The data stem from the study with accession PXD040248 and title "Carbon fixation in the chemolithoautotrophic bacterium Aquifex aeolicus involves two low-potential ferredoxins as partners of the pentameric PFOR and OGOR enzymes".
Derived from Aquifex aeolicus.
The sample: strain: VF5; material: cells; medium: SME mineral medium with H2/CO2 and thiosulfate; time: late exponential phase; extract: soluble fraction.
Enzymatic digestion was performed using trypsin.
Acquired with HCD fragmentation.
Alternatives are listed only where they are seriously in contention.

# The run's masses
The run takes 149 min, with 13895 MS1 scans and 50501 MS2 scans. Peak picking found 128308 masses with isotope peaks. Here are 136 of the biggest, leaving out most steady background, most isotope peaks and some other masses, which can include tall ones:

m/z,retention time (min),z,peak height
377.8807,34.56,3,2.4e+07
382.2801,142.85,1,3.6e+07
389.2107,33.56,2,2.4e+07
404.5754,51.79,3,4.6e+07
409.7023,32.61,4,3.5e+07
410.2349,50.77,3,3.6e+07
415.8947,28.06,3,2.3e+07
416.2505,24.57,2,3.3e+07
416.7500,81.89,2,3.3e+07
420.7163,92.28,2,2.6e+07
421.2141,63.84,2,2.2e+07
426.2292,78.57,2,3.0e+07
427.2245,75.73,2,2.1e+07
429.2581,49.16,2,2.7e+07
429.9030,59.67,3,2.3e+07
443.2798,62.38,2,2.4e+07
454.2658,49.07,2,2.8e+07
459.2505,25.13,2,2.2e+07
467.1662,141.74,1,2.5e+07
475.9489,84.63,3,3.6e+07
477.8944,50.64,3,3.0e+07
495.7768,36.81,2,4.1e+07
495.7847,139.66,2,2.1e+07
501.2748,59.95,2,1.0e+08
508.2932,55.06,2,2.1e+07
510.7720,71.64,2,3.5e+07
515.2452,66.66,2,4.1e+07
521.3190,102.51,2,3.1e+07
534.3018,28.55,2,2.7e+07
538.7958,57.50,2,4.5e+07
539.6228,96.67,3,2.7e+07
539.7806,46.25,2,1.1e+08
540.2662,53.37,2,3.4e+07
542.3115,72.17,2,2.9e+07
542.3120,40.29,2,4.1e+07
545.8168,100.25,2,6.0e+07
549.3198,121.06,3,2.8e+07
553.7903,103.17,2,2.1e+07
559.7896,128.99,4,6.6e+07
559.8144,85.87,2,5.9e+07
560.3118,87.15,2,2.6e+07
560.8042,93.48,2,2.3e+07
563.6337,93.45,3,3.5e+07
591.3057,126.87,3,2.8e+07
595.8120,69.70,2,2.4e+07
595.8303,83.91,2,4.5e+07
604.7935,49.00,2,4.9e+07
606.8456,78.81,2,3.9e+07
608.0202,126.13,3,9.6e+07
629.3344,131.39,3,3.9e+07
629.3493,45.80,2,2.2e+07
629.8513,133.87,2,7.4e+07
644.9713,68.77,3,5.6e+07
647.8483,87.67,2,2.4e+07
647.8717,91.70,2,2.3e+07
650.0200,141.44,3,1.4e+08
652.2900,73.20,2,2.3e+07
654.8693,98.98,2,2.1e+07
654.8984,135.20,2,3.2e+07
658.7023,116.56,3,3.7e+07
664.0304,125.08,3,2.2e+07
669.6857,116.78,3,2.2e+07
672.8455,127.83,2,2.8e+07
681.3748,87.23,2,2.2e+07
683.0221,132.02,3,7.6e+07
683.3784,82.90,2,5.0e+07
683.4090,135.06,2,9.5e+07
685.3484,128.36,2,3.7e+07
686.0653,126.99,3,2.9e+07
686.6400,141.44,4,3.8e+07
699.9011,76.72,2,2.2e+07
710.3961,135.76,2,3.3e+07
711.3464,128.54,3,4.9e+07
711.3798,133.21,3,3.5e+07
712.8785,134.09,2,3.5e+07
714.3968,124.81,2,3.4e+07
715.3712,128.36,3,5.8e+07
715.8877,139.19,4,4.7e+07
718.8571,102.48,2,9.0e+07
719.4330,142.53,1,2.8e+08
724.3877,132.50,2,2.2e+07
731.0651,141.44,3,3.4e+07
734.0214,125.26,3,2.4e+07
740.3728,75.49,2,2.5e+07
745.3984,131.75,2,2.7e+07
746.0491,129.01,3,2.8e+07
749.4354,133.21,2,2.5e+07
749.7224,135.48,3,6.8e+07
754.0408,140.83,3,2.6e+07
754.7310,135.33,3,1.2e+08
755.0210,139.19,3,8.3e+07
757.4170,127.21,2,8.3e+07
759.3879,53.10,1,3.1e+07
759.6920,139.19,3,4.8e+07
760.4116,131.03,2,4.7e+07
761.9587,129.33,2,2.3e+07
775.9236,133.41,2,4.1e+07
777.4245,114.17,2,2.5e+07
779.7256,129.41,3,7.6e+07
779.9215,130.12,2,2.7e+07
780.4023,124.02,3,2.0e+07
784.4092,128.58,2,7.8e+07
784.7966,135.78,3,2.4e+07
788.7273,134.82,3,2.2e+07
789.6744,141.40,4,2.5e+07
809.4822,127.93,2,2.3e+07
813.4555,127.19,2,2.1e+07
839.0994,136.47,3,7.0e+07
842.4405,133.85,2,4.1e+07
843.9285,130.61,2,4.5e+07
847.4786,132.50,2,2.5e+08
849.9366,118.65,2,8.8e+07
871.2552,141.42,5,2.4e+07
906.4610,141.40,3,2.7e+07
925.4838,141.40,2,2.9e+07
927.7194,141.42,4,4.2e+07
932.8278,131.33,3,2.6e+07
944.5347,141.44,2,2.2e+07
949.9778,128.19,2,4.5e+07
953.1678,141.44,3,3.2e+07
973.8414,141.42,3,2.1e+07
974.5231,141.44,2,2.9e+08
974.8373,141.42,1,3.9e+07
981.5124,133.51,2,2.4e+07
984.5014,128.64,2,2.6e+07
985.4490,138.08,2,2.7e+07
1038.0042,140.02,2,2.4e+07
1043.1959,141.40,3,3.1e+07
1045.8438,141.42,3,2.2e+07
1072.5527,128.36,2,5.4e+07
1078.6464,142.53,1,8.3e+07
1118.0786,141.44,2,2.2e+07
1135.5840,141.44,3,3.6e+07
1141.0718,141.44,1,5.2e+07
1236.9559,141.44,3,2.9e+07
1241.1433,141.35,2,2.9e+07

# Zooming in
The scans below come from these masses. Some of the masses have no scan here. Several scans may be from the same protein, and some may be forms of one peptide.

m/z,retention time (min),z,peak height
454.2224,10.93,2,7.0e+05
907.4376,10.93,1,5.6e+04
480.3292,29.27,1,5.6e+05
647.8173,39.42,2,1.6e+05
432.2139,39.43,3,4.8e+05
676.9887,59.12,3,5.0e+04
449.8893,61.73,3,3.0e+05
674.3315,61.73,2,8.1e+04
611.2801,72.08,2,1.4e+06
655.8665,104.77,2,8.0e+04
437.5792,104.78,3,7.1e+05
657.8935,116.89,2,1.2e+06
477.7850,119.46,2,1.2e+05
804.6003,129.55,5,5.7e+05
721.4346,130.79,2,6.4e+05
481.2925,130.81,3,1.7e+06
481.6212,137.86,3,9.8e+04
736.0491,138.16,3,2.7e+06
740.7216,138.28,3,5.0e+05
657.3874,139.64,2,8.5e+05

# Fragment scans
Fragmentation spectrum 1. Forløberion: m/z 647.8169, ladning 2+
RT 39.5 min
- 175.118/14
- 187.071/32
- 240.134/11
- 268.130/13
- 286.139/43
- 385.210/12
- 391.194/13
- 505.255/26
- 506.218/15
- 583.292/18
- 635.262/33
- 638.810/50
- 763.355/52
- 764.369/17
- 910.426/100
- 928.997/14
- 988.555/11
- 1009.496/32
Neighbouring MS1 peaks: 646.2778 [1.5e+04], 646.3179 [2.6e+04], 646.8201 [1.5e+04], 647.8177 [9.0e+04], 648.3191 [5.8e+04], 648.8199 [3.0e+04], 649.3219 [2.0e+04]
Sequence: EGVVFKEDSER
Confidence: 0.99
Protein: RNA ligase (aq_1106, O67191)
Peaks accounted for: 175.118 = y1, 391.194 = y3, 506.218 = y4, 635.262 = y5, 763.355 = y6, 910.426 = y7, 1009.496 = y8, 505.255 = y8^2, 583.292 = y10^2, 187.071 = b2, 286.139 = b3, 385.210 = b4, 268.130 = b3-H2O, 638.810 = prec-H2O^2

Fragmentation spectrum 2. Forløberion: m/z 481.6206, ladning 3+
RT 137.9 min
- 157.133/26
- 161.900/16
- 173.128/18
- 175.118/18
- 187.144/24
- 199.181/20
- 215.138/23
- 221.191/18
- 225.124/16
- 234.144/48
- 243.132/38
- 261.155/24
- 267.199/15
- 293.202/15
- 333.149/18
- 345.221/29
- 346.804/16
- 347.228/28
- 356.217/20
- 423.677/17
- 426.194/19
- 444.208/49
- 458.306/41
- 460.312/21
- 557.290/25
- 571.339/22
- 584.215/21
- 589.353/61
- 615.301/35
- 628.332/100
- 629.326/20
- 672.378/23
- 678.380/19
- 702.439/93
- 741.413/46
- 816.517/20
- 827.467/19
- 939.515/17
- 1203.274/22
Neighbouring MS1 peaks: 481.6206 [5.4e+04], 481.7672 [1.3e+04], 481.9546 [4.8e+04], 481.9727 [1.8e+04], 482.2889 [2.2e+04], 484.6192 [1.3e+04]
Sequence: KEN(deam)AIALLELLSK
Confidence: 0.90
Protein: RNA ligase (aq_1106, O67191)
Peaks accounted for: 234.144 = y2, 347.228 = y3, 460.312 = y4, 589.353 = y5, 702.439 = y6, 444.208 = b4, 557.290 = b5, 628.332 = b6, 741.413 = b7, 571.339 = y5-H2O, 426.194 = b4-H2O, 215.138 = int. LE-CO, 225.124 = int. LE-H2O, 243.132 = int. LE, 356.217 = int. LLE

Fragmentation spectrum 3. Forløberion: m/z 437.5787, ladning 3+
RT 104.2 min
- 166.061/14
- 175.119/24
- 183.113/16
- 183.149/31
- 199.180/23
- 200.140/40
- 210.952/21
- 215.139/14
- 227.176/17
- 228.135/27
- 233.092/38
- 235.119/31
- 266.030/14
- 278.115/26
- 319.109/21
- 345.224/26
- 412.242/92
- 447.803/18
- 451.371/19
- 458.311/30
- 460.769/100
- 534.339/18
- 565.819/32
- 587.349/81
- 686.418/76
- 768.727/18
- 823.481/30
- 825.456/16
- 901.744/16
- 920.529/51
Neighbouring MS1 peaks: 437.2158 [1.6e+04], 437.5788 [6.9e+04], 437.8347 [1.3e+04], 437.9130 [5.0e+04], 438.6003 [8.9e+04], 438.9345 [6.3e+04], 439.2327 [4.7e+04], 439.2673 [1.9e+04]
Sequence: YNLPHVEILGR
Confidence: 0.99
Protein: RNA ligase (aq_1106, O67191)
Peaks accounted for: 175.119 = y1, 345.224 = y3, 458.311 = y4, 587.349 = y5, 686.418 = y6, 823.481 = y7, 412.242 = y7^2, 920.529 = y8, 460.769 = y8^2, 278.115 = b2, 565.819 = y10-NH3^2, 199.180 = int. IL-CO, 200.140 = int. NL-CO, 227.176 = int. IL, 228.135 = int. NL, 235.119 = int. PH

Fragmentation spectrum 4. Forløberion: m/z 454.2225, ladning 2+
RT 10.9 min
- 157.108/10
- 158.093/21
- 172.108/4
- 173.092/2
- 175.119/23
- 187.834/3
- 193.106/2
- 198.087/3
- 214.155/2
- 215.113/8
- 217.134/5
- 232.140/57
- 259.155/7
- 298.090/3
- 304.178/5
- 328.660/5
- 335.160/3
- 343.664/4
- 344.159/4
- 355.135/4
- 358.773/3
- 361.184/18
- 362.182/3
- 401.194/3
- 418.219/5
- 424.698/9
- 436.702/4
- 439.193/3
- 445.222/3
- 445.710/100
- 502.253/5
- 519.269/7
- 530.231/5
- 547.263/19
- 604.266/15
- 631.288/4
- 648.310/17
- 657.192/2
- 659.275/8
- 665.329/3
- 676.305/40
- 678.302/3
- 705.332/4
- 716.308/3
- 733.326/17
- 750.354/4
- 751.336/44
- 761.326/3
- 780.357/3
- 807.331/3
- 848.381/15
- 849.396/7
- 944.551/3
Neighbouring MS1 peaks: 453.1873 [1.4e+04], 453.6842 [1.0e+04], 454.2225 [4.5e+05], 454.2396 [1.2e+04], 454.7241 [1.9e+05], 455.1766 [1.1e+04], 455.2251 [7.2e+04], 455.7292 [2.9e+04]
Sequence: RFNEEGR
Confidence: 0.99
Protein: RNA ligase (aq_1106, O67191)
Peaks accounted for: 175.119 = y1, 232.140 = y2, 361.184 = y3, 604.266 = y5, 751.336 = y6, 304.178 = b2, 418.219 = b3, 547.263 = b4, 676.305 = b5, 733.326 = b6, 157.108 = y1-H2O, 158.093 = y1-NH3, 215.113 = y2-NH3, 344.159 = y3-NH3, 401.194 = b3-NH3, 530.231 = b4-NH3, 659.275 = b5-NH3, 716.308 = b6-NH3, 519.269 = a4, 648.310 = a5, 705.332 = a6, 445.222 = prec-H2O^2, 445.710 = prec-NH3^2

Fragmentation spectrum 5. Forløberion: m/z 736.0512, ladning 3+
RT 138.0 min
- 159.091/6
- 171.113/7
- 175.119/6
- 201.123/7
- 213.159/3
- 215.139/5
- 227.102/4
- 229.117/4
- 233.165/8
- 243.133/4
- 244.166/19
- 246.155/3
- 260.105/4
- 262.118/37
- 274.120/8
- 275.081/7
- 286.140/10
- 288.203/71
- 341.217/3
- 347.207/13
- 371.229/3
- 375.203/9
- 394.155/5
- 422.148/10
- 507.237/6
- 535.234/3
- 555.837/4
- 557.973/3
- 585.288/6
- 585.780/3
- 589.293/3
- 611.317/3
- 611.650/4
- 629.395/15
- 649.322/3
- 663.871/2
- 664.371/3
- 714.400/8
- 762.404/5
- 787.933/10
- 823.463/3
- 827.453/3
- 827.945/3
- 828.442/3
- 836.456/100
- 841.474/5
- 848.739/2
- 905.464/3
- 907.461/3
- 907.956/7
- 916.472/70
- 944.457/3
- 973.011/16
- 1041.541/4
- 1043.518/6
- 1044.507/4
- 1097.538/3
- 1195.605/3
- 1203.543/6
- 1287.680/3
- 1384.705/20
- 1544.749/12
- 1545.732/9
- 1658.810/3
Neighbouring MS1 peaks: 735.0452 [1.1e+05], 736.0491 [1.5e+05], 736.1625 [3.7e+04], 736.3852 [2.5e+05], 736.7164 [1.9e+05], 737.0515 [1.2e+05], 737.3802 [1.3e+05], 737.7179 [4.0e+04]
Sequence: GGFIC(cam)PFTTDRLPDLIDLR
Confidence: 0.99
Protein: RNA ligase (aq_1106, O67191)
Peaks accounted for: 175.119 = y1, 288.203 = y2, 629.395 = y5, 841.474 = y7, 555.837 = y9^2, 663.871 = y11^2, 714.400 = y12^2, 787.933 = y13^2, 836.456 = y14^2, 916.472 = y15^2, 973.011 = y16^2, 262.118 = b3, 375.203 = b4, 535.234 = b5, 823.463 = y7-H2O, 827.453 = y14-H2O^2, 827.945 = y14-NH3^2, 907.461 = y15-H2O^2, 907.956 = y15-NH3^2, 347.207 = a4, 507.237 = a5, 201.123 = int. DL-CO, 229.117 = int. DL, 274.120 = int. IC(cam), 664.371 = y11^2 13C, 828.442 = y14-NH3^2 13C

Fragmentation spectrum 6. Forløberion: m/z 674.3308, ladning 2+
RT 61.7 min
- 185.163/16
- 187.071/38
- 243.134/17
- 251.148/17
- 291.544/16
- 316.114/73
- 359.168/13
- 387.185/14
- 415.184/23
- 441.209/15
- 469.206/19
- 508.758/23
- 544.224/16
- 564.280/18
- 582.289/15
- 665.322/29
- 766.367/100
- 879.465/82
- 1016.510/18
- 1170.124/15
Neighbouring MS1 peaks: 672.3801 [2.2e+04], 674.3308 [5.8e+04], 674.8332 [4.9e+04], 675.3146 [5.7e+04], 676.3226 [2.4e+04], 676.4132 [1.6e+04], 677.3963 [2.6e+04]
Sequence: TTEHLYEELGR
Confidence: 0.90
Protein: RNA ligase (aq_1106, O67191)
Peaks accounted for: 766.367 = y6, 879.465 = y7, 1016.510 = y8, 508.758 = y8^2, 469.206 = b4, 582.289 = b5, 564.280 = b5-H2O, 441.209 = a4, 665.322 = prec-H2O^2, 243.134 = int. EL, 251.148 = int. HL

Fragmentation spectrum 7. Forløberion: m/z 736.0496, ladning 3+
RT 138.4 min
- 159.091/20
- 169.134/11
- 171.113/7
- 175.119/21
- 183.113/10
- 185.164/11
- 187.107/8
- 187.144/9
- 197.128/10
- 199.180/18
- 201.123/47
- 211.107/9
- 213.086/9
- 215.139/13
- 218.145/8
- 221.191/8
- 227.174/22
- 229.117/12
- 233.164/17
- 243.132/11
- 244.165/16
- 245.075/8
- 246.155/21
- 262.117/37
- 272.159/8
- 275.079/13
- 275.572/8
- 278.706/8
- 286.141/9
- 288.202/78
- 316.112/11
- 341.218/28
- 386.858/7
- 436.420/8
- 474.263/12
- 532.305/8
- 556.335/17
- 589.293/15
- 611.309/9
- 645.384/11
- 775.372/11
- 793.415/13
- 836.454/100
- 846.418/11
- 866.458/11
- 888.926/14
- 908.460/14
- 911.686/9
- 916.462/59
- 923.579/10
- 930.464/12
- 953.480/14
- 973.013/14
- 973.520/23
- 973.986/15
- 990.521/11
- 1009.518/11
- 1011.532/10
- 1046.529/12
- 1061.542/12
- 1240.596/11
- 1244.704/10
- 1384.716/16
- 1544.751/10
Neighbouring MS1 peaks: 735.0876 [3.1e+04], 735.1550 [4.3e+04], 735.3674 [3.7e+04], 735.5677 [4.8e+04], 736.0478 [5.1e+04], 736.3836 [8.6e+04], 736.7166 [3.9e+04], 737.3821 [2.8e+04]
The same precursor as scan 5 and at about the same time. The peaks in common include that scan's b3, y1, y2, y14^2, y15^2 and y16^2.
Sequence: GGFIC(cam)PFTTDRLPDLIDLR
Confidence: 0.90
Protein: RNA ligase (aq_1106, O67191)
Peaks accounted for: 175.119 = y1, 288.202 = y2, 836.454 = y14^2, 916.462 = y15^2, 973.013 = y16^2, 1046.529 = y17^2, 262.117 = b3, 973.520 = y16^2 13C

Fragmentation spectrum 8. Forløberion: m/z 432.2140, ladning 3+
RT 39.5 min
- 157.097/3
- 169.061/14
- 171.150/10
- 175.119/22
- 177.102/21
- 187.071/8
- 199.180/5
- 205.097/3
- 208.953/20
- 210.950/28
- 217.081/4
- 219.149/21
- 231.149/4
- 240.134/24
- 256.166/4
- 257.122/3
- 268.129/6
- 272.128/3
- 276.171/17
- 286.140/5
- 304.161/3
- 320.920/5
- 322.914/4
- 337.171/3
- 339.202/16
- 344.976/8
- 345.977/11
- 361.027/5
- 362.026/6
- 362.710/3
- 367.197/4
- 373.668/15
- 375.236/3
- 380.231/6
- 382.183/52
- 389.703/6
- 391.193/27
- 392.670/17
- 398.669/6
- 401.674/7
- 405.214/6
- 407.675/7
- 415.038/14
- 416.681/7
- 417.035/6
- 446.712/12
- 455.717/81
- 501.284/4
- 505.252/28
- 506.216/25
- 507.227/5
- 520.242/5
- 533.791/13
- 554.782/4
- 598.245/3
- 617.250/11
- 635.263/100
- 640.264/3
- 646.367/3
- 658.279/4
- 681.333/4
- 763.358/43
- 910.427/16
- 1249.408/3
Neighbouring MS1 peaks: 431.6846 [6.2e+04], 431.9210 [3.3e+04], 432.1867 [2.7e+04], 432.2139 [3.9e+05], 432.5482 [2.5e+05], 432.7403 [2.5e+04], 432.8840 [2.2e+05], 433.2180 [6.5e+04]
Same neutral mass as scan 1, in a different charge state and at about the same time. Recurring here: scan 1's b3, y1, y3, y4, y5, y6, y7 and y8^2.
Sequence: EGVVFKEDSER
Confidence: 0.99
Protein: RNA ligase (aq_1106, O67191)
Peaks accounted for: 175.119 = y1, 304.161 = y2, 391.193 = y3, 506.216 = y4, 635.263 = y5, 763.358 = y6, 382.183 = y6^2, 910.427 = y7, 455.717 = y7^2, 505.252 = y8^2, 337.171 = y8^3, 554.782 = y9^2, 187.071 = b2, 286.140 = b3, 617.250 = y5-H2O, 373.668 = y6-NH3^2, 446.712 = y7-H2O^2, 169.061 = b2-H2O, 268.129 = b3-H2O, 367.197 = b4-H2O, 157.097 = int. GV, 217.081 = int. SE, 256.166 = int. GVV, 276.171 = int. FK, 375.236 = int. VFK, 405.214 = int. FKE, 520.242 = int. FKED

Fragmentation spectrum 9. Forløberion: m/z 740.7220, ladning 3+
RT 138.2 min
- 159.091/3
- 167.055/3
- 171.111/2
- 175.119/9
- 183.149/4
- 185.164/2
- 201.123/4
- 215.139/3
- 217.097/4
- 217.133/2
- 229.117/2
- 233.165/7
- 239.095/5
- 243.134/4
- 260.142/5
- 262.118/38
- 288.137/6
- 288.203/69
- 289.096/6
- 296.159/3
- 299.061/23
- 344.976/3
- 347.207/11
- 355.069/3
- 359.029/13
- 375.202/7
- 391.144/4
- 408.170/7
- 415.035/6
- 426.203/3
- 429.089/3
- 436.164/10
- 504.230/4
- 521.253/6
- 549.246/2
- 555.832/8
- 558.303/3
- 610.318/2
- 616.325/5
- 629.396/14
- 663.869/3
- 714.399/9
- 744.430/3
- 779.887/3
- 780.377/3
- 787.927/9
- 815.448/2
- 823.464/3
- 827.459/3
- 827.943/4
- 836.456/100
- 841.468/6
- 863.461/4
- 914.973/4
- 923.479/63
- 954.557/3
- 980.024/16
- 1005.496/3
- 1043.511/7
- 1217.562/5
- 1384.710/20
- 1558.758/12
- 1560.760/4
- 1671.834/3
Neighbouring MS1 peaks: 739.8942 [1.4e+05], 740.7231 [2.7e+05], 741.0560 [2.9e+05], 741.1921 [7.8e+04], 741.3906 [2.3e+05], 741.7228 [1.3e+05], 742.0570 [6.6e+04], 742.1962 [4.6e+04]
Against scan 5, this peptide measures about 14.01 Da heavier. Shared peaks include scan 5's y2, y5, y7, y9^2, y11^2, y12^2, y13^2 and y14^2. Moved by the same mass, divided by the ion's charge: scan 5's b5 to 549.246, y15^2 to 923.479, y16^2 to 980.024.
Sequence: GGFIC(pam)PFTTDRLPDLIDLR
Confidence: 0.90
Protein: RNA ligase (aq_1106, O67191)
Peaks accounted for: 175.119 = y1, 288.203 = y2, 629.396 = y5, 744.430 = y6, 841.468 = y7, 954.557 = y8, 555.832 = y9^2, 663.869 = y11^2, 714.399 = y12^2, 787.927 = y13^2, 836.456 = y14^2, 923.479 = y15^2, 980.024 = y16^2, 262.118 = b3, 375.202 = b4, 549.246 = b5, 823.464 = y7-H2O, 827.459 = y14-H2O^2, 827.943 = y14-NH3^2, 914.973 = y15-NH3^2, 347.207 = a4, 521.253 = a5, 201.123 = int. DL-CO, 229.117 = int. DL, 260.142 = int. IC(pam)-CO, 288.137 = int. IC(pam)

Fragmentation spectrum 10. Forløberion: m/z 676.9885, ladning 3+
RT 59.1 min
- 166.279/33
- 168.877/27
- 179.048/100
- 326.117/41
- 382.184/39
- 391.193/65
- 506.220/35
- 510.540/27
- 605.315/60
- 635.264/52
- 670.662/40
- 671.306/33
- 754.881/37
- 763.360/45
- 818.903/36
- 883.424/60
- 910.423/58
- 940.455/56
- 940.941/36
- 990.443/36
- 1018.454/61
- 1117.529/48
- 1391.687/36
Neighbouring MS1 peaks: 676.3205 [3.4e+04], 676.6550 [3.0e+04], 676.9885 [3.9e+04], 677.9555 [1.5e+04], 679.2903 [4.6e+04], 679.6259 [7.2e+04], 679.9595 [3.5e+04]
Sequence: FNEEGREGVVFKEDSER at M+2
Confidence: 0.99
Protein: RNA ligase (aq_1106, O67191)
Peaks accounted for: 391.193 = y3, 506.220 = y4, 635.264 = y5, 763.360 = y6, 382.184 = y6^2, 910.423 = y7, 818.903 = y14^2, 883.424 = y15^2, 940.455 = y16^2, 1018.454 = b9, 1117.529 = b10

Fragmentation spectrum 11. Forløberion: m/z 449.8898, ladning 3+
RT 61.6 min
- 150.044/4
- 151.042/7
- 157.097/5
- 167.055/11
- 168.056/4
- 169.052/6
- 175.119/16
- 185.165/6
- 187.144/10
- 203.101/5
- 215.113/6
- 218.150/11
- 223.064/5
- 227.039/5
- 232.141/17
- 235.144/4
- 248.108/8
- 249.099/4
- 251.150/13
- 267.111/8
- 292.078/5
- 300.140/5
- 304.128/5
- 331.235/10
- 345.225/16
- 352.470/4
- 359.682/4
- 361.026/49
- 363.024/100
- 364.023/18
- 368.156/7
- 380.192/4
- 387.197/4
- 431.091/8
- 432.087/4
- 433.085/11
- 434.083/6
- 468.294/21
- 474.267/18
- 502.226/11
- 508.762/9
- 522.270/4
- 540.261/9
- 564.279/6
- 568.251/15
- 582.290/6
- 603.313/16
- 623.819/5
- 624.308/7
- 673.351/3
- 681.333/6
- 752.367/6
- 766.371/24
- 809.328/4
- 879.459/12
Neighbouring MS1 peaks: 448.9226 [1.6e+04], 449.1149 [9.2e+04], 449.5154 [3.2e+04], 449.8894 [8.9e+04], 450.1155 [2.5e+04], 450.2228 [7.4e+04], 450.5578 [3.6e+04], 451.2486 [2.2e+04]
The same neutral mass as scan 6, in a different charge state and at about the same time. Shared peaks include scan 6's b5, y6, y7 and y8^2.
Sequence: TTEHLYEELGR
Confidence: 0.99
Protein: RNA ligase (aq_1106, O67191)
Peaks accounted for: 175.119 = y1, 232.141 = y2, 345.225 = y3, 474.267 = y4, 603.313 = y5, 766.371 = y6, 879.459 = y7, 508.762 = y8^2, 203.101 = b2, 582.290 = b5, 502.226 = b8^2, 215.113 = y2-NH3, 564.279 = b5-H2O, 368.156 = int. TEH, 380.192 = int. EHL

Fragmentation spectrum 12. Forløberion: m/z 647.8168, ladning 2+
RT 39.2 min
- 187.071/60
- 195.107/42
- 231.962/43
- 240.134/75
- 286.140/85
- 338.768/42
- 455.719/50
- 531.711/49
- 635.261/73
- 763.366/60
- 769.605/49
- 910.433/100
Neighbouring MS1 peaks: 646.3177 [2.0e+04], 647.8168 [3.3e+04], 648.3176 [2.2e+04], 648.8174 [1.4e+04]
Same precursor as scan 1 and at about the same time. The peaks in common include that scan's b2, b3, y5, y6 and y7.
Sequence: EGVVFKEDSER
Confidence: 0.99
Protein: RNA ligase (aq_1106, O67191)
Peaks accounted for: 635.261 = y5, 763.366 = y6, 910.433 = y7, 455.719 = y7^2, 187.071 = b2, 286.140 = b3

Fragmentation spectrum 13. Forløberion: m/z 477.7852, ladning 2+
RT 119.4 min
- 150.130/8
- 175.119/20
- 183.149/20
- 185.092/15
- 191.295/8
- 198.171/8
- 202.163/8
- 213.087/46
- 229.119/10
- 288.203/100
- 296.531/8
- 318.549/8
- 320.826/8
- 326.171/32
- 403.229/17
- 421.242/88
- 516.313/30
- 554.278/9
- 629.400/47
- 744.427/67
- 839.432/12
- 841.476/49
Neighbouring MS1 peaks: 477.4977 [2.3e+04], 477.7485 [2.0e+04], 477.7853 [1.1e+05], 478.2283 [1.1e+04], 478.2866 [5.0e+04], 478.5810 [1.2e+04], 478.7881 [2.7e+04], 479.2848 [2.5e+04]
Relative to scan 5, this peptide measures about 1251.58 Da lighter. The peaks in common include scan 5's y1, y2, y5 and y7.
Sequence: LPDLIDLR
Confidence: 0.99
Protein: RNA ligase (aq_1106, O67191)
Peaks accounted for: 175.119 = y1, 288.203 = y2, 403.229 = y3, 516.313 = y4, 629.400 = y5, 744.427 = y6, 841.476 = y7, 421.242 = y7^2, 326.171 = b3, 183.149 = a2, 185.092 = int. PD-CO, 213.087 = int. PD, 229.119 = int. DL, 554.278 = int. PDLID

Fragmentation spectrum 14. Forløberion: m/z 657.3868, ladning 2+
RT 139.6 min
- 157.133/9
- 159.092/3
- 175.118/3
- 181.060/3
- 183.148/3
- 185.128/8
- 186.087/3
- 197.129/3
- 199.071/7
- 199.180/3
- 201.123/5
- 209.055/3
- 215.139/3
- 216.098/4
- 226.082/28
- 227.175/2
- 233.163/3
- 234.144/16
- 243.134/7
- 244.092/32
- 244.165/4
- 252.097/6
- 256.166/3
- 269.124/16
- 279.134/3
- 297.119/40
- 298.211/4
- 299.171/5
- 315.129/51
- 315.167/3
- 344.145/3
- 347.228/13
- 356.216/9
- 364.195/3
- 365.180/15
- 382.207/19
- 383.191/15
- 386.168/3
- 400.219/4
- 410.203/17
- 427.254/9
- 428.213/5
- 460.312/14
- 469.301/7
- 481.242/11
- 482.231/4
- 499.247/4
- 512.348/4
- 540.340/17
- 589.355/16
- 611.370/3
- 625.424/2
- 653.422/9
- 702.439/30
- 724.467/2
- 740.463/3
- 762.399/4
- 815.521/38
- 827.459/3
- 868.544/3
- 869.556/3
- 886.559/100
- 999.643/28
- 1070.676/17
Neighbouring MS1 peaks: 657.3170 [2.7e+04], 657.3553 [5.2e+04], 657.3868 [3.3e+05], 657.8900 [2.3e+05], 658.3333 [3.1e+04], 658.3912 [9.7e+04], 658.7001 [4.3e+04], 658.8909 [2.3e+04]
Compared with scan 2, the neutral mass is about 129.08 Da lighter. Shared peaks include scan 2's y2, y3, y4, y5 and y6. Moved by the same mass: scan 2's b4 to 315.129 (b3 here), b5 to 428.213 (b4 here), b6 to 499.247 (b5 here).
Sequence: ENAIALLELLSK
Confidence: 0.99
Protein: RNA ligase (aq_1106, O67191)
Peaks accounted for: 234.144 = y2, 347.228 = y3, 460.312 = y4, 589.355 = y5, 702.439 = y6, 815.521 = y7, 886.559 = y8, 999.643 = y9, 1070.676 = y10, 244.092 = b2, 315.129 = b3, 428.213 = b4, 499.247 = b5, 868.544 = y8-H2O, 226.082 = b2-H2O, 297.119 = b3-H2O, 410.203 = b4-H2O, 481.242 = b5-H2O, 216.098 = a2, 400.219 = a4, 157.133 = int. AI-CO, 185.128 = int. AI, 186.087 = int. NA, 199.180 = int. LL-CO, 201.123 = int. LS, 215.139 = int. LE-CO, 227.175 = int. LL, 243.134 = int. LE, 256.166 = int. AIA, 298.211 = int. IAL, 299.171 = int. NAI, 356.216 = int. LLE, 427.254 = int. ALLE, 469.301 = int. LLEL

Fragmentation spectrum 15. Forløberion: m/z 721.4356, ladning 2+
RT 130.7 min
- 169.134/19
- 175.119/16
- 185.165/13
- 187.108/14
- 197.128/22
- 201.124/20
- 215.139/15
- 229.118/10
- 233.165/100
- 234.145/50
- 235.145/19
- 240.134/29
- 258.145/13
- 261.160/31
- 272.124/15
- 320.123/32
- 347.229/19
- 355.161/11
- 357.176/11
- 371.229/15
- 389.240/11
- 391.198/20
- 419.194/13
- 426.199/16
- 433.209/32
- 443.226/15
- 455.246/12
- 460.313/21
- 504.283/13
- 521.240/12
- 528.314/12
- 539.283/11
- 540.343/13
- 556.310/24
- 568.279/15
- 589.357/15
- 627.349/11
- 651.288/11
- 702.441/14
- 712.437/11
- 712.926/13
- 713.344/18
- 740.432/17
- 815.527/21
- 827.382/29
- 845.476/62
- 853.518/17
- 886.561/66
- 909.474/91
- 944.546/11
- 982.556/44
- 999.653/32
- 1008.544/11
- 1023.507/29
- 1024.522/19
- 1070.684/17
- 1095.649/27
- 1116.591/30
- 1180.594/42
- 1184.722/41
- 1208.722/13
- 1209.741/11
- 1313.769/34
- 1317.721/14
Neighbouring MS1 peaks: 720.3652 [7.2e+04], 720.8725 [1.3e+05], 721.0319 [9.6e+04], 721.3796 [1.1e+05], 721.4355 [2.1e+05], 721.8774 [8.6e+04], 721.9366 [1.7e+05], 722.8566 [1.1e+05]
Against scan 2, the neutral mass is about 0.98 Da lighter. Recurring here: that scan's y2, y3, y4, y5 and y6. Moved by the same mass: that scan's b4 to 443.226, b5 to 556.310, b6 to 627.349, b7 to 740.432.
Sequence: KENAIALLELLSK
Confidence: 0.99
Protein: RNA ligase (aq_1106, O67191)
Peaks accounted for: 234.145 = y2, 347.229 = y3, 460.313 = y4, 589.357 = y5, 702.441 = y6, 815.527 = y7, 886.561 = y8, 999.653 = y9, 1070.684 = y10, 1184.722 = y11, 1313.769 = y12, 258.145 = b2, 443.226 = b4, 556.310 = b5, 627.349 = b6, 740.432 = b7, 853.518 = b8, 982.556 = b9, 1095.649 = b10, 1208.722 = b11, 240.134 = b2-H2O, 355.161 = b3-NH3, 426.199 = b4-NH3, 539.283 = b5-NH3, 528.314 = a5, 712.437 = prec-H2O^2, 712.926 = prec-NH3^2, 201.124 = int. LS
Likely co-fragmented peptide: LFGDVPM(ox)YIELK, 2+, precursor 720.87. Ions: 261.160 = b2, 389.240 = y3, 433.209 = b4, 909.474 = y7, 1008.544 = y8, 1180.594 = y10

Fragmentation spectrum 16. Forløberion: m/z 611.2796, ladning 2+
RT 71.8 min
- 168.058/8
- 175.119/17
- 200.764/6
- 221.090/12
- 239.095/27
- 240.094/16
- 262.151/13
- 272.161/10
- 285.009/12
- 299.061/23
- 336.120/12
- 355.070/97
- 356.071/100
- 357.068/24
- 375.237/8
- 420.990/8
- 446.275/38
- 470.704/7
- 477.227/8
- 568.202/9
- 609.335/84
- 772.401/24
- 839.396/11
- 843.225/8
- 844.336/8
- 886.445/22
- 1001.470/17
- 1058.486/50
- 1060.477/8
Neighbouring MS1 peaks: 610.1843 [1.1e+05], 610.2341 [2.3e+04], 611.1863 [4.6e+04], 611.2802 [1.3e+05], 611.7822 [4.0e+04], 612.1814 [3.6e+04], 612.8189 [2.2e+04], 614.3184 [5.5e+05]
Sequence: YGDNYYALSR
Confidence: 0.99
Protein: RNA ligase (aq_1106, O67191)
Peaks accounted for: 175.119 = y1, 262.151 = y2, 375.237 = y3, 446.275 = y4, 609.335 = y5, 772.401 = y6, 886.445 = y7, 1001.470 = y8, 1058.486 = y9, 221.090 = b2, 336.120 = b3, 272.161 = int. ALS

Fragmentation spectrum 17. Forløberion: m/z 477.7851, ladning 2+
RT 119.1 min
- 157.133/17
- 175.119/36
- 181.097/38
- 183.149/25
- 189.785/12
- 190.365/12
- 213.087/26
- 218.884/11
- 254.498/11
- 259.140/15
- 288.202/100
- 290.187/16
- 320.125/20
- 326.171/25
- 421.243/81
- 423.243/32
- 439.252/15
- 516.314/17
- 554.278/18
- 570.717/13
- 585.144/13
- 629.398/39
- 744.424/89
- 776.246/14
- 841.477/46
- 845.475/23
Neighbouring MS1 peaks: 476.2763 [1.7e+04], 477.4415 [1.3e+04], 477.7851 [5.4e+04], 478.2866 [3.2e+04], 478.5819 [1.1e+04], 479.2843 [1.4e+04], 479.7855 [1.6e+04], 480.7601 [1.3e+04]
Same precursor as scan 13 and at about the same time. The peaks in common include that scan's b3, y1, y2, y4, y5, y6, y7 and y7^2.
Sequence: LPDLIDLR
Confidence: 0.99
Protein: RNA ligase (aq_1106, O67191)
Peaks accounted for: 175.119 = y1, 288.202 = y2, 516.314 = y4, 629.398 = y5, 744.424 = y6, 841.477 = y7, 421.243 = y7^2, 326.171 = b3, 439.252 = b4, 183.149 = a2, 213.087 = int. PD, 554.278 = int. PDLID

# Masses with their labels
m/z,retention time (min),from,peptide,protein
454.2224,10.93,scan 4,RFNEEGR,RNA ligase (O67191)
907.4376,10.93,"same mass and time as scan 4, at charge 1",RFNEEGR,RNA ligase (O67191)
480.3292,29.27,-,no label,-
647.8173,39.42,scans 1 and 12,EGVVFKEDSER,RNA ligase (O67191)
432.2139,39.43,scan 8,EGVVFKEDSER,RNA ligase (O67191)
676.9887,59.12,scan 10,FNEEGREGVVFKEDSER at M+2,RNA ligase (O67191)
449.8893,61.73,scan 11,TTEHLYEELGR,RNA ligase (O67191)
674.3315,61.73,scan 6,TTEHLYEELGR,RNA ligase (O67191)
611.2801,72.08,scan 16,YGDNYYALSR,RNA ligase (O67191)
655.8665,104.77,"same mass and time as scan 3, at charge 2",YNLPHVEILGR,RNA ligase (O67191)
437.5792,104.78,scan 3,YNLPHVEILGR,RNA ligase (O67191)
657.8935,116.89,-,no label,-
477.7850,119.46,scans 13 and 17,LPDLIDLR,RNA ligase (O67191)
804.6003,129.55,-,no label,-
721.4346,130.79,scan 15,KENAIALLELLSK,RNA ligase (O67191)
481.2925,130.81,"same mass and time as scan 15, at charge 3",KENAIALLELLSK,RNA ligase (O67191)
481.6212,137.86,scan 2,KEN(deam)AIALLELLSK,RNA ligase (O67191)
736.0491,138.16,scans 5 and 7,GGFIC(cam)PFTTDRLPDLIDLR,RNA ligase (O67191)
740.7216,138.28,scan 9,GGFIC(pam)PFTTDRLPDLIDLR,RNA ligase (O67191)
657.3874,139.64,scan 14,ENAIALLELLSK,RNA ligase (O67191)

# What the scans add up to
- Scans 1, 2, 3, 4, 5, 6, 7, 8, 9, 10, 11, 12, 13, 14, 15, 16 and 17: 10 peptides of RNA ligase (aq_1106, O67191). These scans cover residues 88-116, 177-187, 204-221, 270-280 and 310-322 of its 367 residues.